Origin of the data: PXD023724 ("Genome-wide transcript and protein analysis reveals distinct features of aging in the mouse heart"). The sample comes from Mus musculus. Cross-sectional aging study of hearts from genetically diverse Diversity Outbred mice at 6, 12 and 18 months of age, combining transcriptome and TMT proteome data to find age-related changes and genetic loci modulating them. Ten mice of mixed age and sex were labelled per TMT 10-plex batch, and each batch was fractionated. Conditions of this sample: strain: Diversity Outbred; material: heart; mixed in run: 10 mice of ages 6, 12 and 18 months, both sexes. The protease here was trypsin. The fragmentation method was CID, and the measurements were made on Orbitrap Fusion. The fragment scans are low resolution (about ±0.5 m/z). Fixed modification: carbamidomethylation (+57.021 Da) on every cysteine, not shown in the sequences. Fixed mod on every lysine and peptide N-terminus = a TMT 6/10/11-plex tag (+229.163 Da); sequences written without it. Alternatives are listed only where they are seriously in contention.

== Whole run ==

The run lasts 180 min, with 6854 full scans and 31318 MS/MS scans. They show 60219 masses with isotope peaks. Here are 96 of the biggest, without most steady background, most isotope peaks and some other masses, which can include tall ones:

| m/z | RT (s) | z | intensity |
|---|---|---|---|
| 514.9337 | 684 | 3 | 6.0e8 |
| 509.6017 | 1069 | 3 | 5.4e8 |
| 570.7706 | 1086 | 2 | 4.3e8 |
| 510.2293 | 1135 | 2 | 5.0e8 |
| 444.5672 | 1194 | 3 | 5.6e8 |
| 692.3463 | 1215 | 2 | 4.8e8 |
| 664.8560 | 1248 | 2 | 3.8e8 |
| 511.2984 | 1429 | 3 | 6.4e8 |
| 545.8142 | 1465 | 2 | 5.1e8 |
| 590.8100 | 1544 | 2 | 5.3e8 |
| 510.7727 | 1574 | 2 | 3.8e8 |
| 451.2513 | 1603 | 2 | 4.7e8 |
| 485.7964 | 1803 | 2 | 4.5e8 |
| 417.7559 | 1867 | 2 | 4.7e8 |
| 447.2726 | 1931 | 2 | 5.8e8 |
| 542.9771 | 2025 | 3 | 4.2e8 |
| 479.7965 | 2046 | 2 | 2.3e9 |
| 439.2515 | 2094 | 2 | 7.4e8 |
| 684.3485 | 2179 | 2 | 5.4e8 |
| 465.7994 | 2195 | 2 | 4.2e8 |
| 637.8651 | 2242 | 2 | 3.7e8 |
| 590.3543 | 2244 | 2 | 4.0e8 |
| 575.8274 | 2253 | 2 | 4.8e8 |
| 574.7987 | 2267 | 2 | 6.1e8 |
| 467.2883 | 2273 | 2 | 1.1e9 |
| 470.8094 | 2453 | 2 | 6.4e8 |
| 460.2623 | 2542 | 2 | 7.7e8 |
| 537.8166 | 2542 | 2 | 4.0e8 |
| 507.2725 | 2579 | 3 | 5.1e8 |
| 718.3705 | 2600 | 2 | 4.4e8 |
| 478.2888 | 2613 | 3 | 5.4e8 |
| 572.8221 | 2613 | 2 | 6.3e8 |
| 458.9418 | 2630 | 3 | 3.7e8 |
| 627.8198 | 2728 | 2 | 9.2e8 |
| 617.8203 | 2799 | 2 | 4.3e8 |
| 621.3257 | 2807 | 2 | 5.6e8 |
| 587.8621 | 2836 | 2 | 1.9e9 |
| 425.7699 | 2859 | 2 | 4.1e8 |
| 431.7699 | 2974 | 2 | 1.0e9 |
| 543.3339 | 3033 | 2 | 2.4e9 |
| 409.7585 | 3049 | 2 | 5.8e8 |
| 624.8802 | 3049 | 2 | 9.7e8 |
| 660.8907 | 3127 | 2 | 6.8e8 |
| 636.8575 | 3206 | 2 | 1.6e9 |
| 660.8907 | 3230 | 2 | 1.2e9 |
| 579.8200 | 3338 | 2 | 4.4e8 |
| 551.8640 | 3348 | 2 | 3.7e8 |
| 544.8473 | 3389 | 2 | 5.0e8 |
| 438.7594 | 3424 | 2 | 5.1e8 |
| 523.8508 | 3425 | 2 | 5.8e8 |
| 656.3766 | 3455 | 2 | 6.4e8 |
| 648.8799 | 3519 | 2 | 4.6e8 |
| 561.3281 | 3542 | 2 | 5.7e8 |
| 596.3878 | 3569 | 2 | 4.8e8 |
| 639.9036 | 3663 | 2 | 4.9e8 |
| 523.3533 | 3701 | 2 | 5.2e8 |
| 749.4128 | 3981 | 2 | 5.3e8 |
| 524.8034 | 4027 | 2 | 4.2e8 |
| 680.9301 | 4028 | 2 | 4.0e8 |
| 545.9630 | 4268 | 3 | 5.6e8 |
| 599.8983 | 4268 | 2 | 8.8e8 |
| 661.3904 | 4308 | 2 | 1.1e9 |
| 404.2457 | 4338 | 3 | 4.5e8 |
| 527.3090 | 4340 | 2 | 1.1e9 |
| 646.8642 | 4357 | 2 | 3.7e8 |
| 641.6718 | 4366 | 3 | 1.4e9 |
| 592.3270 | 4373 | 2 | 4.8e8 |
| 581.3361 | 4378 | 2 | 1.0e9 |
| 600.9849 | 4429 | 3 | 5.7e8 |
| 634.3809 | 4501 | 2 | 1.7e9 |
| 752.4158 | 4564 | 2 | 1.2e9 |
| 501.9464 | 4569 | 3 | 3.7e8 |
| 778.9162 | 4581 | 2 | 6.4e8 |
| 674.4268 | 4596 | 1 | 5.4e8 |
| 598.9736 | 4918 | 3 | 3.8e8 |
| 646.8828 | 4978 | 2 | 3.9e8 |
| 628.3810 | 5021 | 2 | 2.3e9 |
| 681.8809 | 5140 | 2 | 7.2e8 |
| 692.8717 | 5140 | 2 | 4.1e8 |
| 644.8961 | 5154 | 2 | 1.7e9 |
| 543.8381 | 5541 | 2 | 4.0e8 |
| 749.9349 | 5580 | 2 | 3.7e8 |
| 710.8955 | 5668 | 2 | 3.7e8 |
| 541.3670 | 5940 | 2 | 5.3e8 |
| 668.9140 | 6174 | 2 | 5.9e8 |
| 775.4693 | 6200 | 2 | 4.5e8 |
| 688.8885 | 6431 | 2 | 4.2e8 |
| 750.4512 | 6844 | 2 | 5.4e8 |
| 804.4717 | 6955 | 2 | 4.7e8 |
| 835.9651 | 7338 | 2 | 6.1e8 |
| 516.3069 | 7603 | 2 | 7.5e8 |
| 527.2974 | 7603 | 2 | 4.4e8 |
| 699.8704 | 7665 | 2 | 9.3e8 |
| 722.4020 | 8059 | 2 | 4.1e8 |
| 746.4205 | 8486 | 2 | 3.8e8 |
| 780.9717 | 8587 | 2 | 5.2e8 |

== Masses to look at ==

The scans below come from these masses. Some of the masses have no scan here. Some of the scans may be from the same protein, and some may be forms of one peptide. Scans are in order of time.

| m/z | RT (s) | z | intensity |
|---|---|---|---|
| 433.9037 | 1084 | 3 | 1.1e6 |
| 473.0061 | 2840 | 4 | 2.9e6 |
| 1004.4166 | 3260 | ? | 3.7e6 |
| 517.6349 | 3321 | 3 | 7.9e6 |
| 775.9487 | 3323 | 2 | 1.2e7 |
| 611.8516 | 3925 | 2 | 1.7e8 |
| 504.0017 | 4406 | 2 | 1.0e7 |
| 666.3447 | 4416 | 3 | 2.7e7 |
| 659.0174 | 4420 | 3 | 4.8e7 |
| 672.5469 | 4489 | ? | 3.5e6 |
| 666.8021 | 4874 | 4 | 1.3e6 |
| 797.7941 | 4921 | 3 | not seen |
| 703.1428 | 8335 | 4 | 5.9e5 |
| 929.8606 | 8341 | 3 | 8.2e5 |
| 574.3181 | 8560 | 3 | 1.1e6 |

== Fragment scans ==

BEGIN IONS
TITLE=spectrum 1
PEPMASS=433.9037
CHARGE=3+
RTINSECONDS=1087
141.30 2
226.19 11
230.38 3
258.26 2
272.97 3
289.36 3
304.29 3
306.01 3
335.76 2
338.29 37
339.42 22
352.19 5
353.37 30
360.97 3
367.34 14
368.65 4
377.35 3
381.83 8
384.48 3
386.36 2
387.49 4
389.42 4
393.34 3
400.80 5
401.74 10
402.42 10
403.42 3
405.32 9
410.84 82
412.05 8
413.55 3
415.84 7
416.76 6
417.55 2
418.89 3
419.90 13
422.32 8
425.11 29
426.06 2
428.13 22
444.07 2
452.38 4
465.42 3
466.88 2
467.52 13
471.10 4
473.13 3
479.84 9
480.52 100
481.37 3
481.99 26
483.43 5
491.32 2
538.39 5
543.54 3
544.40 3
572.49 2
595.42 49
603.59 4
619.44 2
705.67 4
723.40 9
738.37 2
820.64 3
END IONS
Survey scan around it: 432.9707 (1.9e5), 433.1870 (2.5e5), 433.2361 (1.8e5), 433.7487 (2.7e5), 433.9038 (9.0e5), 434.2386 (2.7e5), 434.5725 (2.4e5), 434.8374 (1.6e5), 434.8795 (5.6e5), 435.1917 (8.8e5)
Top candidate: HLPQGAEYR (99%)
Protein: Titin (Ttn, A2ASS6)
Peak identities:
b2 480.52
y7++ 410.84
y5 595.42
y2 338.29
b4++ or y6-H2O++ 353.37
b7++ 481.99
prec-H2O+++ 428.13
b1 367.34
y8++ 467.52
y7-H2O++ 401.74
y6 723.40
b5++ 381.83
y4 538.39
a2 452.38
b4 705.67
y7 820.64
b2 iso1 481.37

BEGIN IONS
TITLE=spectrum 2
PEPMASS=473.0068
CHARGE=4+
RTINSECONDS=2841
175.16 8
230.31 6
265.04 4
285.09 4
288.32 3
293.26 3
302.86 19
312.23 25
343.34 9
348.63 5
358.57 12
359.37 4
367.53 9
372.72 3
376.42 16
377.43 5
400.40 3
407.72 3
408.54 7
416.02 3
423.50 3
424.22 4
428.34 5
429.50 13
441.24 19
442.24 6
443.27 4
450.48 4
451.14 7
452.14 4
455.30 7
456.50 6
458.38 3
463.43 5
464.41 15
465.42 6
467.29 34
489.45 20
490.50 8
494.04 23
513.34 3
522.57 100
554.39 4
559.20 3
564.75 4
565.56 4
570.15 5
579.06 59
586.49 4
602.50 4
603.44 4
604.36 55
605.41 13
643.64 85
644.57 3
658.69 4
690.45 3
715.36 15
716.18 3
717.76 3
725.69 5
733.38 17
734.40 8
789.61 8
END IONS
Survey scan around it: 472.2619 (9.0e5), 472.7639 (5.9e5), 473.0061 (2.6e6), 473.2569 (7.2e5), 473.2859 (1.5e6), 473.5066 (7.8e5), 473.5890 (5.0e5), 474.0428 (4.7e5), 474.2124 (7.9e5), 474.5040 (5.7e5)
Top candidate: RSTGLIEGLEYEHR (99%)
Protein: Titin (Ttn, A2ASS6)
Peak identities:
b8++ 522.57
b10++ 643.64
b9++ 579.06
y4 604.36
y2 312.23
b7++ 494.04
y3 441.24
y4++ 302.86
y5 733.38
y5-H2O 715.36
y4 iso1 605.41
b6++ 429.50
b12++ 789.61
y1 175.16
y5 iso1 734.40
b2-H2O 455.30
y3 iso1 442.24
y5-H2O iso1 716.18

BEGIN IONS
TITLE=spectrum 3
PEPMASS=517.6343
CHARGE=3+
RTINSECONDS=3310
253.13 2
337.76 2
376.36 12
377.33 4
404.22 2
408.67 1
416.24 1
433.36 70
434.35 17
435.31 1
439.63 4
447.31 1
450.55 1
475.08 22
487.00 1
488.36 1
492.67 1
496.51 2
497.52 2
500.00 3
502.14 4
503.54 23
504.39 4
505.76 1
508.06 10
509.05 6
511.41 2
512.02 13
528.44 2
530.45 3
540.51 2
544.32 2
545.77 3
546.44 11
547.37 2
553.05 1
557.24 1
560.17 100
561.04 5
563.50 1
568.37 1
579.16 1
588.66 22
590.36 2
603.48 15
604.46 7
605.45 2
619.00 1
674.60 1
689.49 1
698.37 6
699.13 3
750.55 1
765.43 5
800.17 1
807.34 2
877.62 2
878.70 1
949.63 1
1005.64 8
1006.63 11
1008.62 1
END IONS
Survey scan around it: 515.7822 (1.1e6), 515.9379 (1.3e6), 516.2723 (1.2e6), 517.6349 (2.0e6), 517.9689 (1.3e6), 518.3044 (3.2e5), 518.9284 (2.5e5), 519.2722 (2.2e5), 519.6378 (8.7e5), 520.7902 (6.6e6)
Top candidate: VYAENAAGIGK (99%)
Protein: Titin (Ttn, A2ASS6)
Peak identities:
b9++ 560.17
y2 433.36
b8++ 503.54
b7++ 475.08
b10++ 588.66
y2 iso1 434.35
y4 603.48
prec-H2O+++ 512.02
y1 376.36
y3 546.44
b8 1005.64
y4 iso1 604.46
y1 iso1 377.33
y9++ 530.45
y3 iso1 547.37

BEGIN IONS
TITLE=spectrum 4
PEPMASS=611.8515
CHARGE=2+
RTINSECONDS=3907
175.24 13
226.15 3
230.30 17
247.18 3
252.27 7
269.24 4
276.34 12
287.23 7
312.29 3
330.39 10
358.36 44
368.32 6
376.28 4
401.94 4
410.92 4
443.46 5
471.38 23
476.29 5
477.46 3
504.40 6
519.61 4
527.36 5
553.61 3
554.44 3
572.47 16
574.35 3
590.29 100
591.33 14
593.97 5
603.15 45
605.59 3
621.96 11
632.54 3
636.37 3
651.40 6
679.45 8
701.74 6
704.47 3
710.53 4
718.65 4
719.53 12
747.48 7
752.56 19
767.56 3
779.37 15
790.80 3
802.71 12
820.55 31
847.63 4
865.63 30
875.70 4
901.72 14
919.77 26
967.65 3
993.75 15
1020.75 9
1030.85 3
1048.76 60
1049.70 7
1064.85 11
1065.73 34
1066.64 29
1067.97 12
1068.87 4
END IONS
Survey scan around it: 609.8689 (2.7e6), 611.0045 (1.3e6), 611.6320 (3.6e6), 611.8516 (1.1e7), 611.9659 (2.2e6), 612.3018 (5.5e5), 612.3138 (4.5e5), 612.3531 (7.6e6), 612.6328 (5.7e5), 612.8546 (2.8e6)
Top candidate: QLTFTVER (99%)
Protein: Titin (Ttn, A2ASS6)
Peak identities:
b7 1048.76
prec-H2O++ 603.15
b1 358.36
b5 820.55
y7 865.63
b6 919.77
b2 471.38
y6 752.56
b3 572.47
b6-H2O 901.72
y1 175.24
b4 719.53
a1 330.39
a7 1020.75
b7 iso1 1049.70
y2-NH3 287.23
y5 651.40
y4 504.40
a2 443.46
y7-H2O 847.63

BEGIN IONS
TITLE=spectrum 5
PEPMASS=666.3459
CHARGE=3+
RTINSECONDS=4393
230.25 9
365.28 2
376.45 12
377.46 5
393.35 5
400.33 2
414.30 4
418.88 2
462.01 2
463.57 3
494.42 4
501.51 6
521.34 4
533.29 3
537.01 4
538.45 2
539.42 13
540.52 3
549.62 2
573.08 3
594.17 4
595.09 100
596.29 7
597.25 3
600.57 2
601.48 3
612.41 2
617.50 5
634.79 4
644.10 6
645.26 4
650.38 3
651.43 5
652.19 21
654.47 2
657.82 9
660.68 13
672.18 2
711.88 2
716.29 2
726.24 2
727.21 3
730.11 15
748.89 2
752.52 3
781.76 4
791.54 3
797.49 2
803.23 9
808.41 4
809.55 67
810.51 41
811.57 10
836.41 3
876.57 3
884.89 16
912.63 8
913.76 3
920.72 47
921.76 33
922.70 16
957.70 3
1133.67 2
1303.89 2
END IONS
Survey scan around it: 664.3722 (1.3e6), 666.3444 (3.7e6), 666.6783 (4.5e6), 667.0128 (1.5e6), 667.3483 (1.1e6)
Top candidate: YTVTDLQAGEEYK plus a sodium ion in place of a proton (+21.982 Da), site not determined (90%)
Protein: Titin (Ttn, A2ASS6)
Peak identities:
y8++ 595.09
b5 809.55
b5 iso1 810.51
y9++ 652.19
b11++ 730.11
y2 539.42
prec-H2O+++ 660.68
y1 376.45
y12++ 803.23
y3-NH3 651.43
b1 393.35
b2 494.42
y2 iso1 540.52
b5-H2O 791.54
y5 876.57
y3-H2O 650.38
y11++ 752.52
a1 365.28
y9 1303.89
y7++ 538.45
b6++ 462.01

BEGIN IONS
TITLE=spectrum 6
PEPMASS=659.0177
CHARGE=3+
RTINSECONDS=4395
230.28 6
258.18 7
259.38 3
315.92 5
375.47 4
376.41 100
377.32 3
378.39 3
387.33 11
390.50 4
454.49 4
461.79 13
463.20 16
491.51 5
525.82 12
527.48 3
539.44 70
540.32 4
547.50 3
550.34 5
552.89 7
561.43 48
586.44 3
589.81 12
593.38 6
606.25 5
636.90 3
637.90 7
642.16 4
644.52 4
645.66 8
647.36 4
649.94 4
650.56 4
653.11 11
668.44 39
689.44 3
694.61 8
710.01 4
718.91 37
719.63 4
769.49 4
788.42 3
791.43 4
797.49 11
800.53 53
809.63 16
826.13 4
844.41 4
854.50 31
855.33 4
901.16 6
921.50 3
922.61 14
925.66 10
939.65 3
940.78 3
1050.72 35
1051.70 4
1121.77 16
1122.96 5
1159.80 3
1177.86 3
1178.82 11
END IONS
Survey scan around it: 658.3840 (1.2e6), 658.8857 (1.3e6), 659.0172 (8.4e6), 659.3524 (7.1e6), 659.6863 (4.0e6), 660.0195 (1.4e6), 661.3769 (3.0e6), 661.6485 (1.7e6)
Compared with scan 5, this peptide measures about 21.98 Da lighter. Shared peaks include that scan's b5, b6++, y1 and y2. Moved by the same mass, divided by the ion's charge: that scan's b11++ to 718.91, y5 to 854.50, y7++ to 527.48.
Top candidate: YTVTDLQAGEEYK (99%)
Protein: Titin (Ttn, A2ASS6)
Peak identities:
y1 376.41
y2 539.44
b12++ 800.53
b8++ 561.43
y3 668.44
b11++ 718.91
b7 1050.72
y5 854.50
y6++ 463.20
b5 809.63
b8 1121.77
b6 922.61
b6++ 461.79
b9++ 589.81
b7++ 525.82
prec-H2O+++ 653.11
y4 797.49
b9 1178.82
y6 925.66
b10-H2O++ 645.66
b4 694.61
b3 593.38
b8 iso1 1122.96
y2 iso1 540.32
y3-H2O 650.56
b7 iso1 1051.70
y5 iso1 855.33
y1 iso1 377.32
y7++ 527.48

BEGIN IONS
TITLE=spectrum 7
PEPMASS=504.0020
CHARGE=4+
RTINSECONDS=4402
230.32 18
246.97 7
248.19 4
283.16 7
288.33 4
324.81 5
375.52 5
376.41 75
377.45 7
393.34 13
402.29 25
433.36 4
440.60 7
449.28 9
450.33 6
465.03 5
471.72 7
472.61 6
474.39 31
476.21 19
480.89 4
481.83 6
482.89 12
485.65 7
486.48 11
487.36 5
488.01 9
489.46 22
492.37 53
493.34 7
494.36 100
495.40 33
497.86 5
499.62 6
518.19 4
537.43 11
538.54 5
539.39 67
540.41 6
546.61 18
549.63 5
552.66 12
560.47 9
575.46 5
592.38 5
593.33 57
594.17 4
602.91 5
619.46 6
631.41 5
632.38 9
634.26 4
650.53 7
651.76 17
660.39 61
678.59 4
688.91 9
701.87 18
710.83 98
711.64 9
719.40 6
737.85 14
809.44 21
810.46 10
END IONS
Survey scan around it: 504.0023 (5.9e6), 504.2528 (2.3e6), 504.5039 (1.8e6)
Against scan 6, this peptide measures about 37.95 Da heavier. The peaks in common include that scan's b3, b5, y1 and y2. Moved by the same mass, divided by the ion's charge: scan 6's b11++ to 737.85, y7++ to 546.61.
Top candidate: YTVTDLQAGEEYK, carrying a calcium ion in place of two protons (+37.947 Da) at an undetermined site (90%)
Protein: Titin (Ttn, A2ASS6)
Peak identities:
b2 494.36
y10++ 710.83
y1 376.41
y2 539.39
y9++ 660.39
b3 593.33
b2 iso1 495.40
b5 809.44
y7++ 546.61
y10-H2O++ 701.87
b11++ 737.85
b1 393.34
y7-H2O++ 537.43
b5 iso1 810.46
y1 iso1 377.45
y2 iso1 540.41
y8++ 602.91
b3 iso1 594.17

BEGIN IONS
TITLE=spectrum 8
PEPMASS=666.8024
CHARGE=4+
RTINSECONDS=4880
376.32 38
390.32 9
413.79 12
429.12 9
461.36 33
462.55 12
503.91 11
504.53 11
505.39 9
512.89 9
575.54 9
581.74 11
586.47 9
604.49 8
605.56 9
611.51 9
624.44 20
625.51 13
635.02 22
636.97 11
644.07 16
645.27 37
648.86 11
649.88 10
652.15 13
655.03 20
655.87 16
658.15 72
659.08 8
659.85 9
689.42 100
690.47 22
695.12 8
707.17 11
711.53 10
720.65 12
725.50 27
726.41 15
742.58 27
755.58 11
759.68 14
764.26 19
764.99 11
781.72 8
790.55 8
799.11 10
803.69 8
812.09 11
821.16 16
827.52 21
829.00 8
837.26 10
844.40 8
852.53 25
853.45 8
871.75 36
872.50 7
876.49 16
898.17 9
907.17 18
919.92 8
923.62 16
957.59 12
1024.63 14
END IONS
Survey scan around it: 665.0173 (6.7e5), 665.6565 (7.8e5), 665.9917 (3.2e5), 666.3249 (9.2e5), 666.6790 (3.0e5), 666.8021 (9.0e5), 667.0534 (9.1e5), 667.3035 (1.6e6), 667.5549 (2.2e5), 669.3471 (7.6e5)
Top candidate: GEASDYATLDVTGGAYTTYASQR and a calcium ion in place of two protons (+37.947 Da), position not fixed by the fragments (40%); alternatively something unlisted (60%)
Protein: Titin (Ttn, A2ASS6), if the peptide is right
Peak identities:
b5 689.42
y16++ 871.75
y4 461.36
y6 725.50
b6 852.53
b5 iso1 690.47
y5 624.44
y17++ 907.17
b7 923.62
y15++ 821.16
y6 iso1 726.41
b8 1024.63
y4 iso1 462.55
y3 390.32
b16++ 919.92
b6 iso1 853.45

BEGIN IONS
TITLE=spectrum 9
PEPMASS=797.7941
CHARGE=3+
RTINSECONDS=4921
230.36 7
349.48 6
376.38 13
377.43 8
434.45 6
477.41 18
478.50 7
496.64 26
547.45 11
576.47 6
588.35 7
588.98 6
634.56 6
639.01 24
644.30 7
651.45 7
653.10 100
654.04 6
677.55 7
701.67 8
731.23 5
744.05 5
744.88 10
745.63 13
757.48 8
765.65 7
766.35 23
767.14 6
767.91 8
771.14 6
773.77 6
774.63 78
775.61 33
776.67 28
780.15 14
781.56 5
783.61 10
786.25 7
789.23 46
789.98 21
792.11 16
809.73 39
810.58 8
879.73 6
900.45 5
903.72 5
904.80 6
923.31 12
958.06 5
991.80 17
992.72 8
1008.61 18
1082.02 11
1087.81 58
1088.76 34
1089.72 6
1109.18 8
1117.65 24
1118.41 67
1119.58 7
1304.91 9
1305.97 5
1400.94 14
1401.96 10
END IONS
Top candidate: FGLSKPSEPSEPTVTK (99%)
Protein: Titin (Ttn, A2ASS6)
Peak identities:
b8++ 653.10
y5 774.63
y8 1087.81
b11++ 809.73
y5 iso1 775.61
b5++ 496.64
y2 477.41
b5 991.80
prec-H2O+++ 792.11
y11 1400.94
y1 376.38
y13++ 923.31
b3 547.45
b10++ 744.88
b8 1304.91
b9++ 701.67
y5-NH3 757.48
b5 iso1 992.72
y4 677.55
y2 iso1 478.50
y12++ 879.73
y3 576.47
a1 349.48
b2 434.45
b4 634.56
y6 903.72
b8 iso1 1305.97
b14++ 958.06

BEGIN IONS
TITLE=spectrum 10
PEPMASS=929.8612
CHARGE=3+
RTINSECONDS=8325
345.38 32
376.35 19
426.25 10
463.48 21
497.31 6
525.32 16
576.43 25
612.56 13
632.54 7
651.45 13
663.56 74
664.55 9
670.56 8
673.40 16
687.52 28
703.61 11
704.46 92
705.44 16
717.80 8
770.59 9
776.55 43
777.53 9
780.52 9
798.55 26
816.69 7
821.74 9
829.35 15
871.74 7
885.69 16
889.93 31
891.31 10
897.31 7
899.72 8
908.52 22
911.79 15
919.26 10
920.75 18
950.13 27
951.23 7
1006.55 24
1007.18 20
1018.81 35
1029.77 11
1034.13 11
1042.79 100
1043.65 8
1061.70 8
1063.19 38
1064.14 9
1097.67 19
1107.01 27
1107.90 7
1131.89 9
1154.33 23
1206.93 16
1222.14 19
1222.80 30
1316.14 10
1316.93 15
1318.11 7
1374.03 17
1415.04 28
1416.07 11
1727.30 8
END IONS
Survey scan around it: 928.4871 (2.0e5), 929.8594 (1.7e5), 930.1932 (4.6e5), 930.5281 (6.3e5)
Top candidate: DPFDKPSQPGELEILSISK (99%)
Protein: Titin (Ttn, A2ASS6)
Peak identities:
y15++ 1042.79
b4 704.46
y4 663.56
y5 776.55
b15++ 1063.19
y7 1018.81
b1 345.38
y6 889.93
b8++ or b4-NH3 687.52
y11 1415.04
b16++ 1107.01
b13++ 950.13
y3 576.43
b14++ 1006.55
b17-H2O++ 1154.33
y2 463.48
y1 376.35
b8 1374.03
b12++ 885.69
b4 iso1 705.44
b18++ 1206.93
b11++ 829.35
y11 iso1 1416.07
y8 1131.89
y5 iso1 777.53
y4 iso1 664.55
b5 1061.70
y14 1727.30
y6-H2O 871.74

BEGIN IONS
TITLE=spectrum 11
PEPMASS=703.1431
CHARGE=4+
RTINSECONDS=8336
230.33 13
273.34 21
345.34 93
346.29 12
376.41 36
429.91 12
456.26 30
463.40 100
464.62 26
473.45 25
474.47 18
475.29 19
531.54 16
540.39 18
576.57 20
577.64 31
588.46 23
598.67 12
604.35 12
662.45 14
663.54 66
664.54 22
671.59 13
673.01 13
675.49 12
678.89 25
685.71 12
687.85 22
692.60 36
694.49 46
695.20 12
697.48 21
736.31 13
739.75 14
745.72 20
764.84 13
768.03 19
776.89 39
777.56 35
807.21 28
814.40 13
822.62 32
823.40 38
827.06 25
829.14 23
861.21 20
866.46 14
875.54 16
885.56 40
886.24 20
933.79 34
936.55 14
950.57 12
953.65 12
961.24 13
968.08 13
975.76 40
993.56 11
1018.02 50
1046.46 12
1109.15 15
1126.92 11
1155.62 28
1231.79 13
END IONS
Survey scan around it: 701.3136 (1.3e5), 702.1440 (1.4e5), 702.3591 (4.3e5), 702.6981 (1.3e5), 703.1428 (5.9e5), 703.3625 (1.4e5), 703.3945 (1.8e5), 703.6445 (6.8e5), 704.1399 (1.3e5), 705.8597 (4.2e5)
Compared with scan 10, this peptide measures about 21.98 Da heavier. Shared peaks include that scan's b1, b11++, b12++, y1, y2, y3 and y4. Moved by the same mass, divided by the ion's charge: scan 10's b13++ to 961.24, b14++ to 1018.02.
Top candidate: DPFDKPSQPGELEILSISK with a sodium ion in place of a proton (+21.982 Da) (unlocalised) (90%)
Protein: Titin (Ttn, A2ASS6)
Peak identities:
y2 463.40
b1 345.34
y4 663.54
b14++ 1018.02
b12++ 885.56
y1 376.41
y18+++ 822.62
y8++ 577.64
b11++ 829.14
y4 iso1 664.54
y3 576.57
b5++ 531.54
b10++ 764.84
b9++ 736.31
b13++ 961.24

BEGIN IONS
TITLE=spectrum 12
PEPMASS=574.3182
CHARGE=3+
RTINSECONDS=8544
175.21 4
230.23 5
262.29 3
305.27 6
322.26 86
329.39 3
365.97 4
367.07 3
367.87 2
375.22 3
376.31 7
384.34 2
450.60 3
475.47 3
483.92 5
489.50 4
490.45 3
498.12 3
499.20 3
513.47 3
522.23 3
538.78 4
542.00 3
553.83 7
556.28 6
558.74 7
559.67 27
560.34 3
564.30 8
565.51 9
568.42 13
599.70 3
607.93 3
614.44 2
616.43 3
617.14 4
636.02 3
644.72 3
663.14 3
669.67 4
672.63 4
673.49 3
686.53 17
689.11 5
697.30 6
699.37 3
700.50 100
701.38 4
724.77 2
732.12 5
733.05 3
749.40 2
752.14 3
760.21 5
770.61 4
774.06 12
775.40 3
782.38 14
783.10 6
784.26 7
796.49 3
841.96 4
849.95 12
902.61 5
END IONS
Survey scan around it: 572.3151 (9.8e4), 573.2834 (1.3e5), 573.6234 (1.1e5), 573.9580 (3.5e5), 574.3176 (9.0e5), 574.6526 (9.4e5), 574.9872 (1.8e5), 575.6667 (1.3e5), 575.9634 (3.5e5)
Top candidate: VTTISAGLIYEFR with a sodium ion in place of a proton (+21.982 Da) (unlocalised) (90%)
Protein: Titin (Ttn, A2ASS6)
Peak identities:
b11++ 700.50
y2 322.26
prec-H2O+++ 568.42
b12++ 774.06
y1 175.21
y5 749.40

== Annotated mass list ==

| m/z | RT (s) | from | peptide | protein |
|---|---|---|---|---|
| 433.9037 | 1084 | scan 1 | HLPQGAEYR | Ttn |
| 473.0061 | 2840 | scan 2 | RSTGLIEGLEYEHR | Ttn |
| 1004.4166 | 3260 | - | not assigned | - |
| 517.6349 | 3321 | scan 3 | VYAENAAGIGK | Ttn |
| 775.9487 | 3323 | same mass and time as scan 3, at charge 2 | VYAENAAGIGK | Ttn |
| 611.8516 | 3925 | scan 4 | QLTFTVER | Ttn |
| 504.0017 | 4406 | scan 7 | YTVTDLQAGEEYK with a calcium ion in place of two protons (+37.947 Da); the site is not settled | Ttn |
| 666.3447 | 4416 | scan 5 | YTVTDLQAGEEYK with a sodium ion in place of a proton (+21.982 Da); the site is not settled | Ttn |
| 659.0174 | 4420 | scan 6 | YTVTDLQAGEEYK | Ttn |
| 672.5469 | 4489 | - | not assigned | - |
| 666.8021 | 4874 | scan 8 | GEASDYATLDVTGGAYTTYASQR plus a calcium ion in place of two protons (+37.947 Da), site not determined (only a guess) | Ttn, if the peptide is right |
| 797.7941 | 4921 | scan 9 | FGLSKPSEPSEPTVTK | Ttn |
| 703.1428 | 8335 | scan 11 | DPFDKPSQPGELEILSISK and a sodium ion in place of a proton (+21.982 Da), position not fixed by the fragments | Ttn |
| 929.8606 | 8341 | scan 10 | DPFDKPSQPGELEILSISK | Ttn |
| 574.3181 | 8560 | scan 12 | VTTISAGLIYEFR plus a sodium ion in place of a proton (+21.982 Da), site not determined | Ttn |

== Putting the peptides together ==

- Scans 1, 2, 3, 4, 5, 6, 7, 9, 10, 11 and 12: 8 peptides of Titin (Ttn, A2ASS6). These scans cover residues 28520-28543, 30102-30114, 30389-30396, 31781-31794, 31885-31893, 32215-32233 and 32989-33004 of its 35213 residues. Scan 8 may belong here too.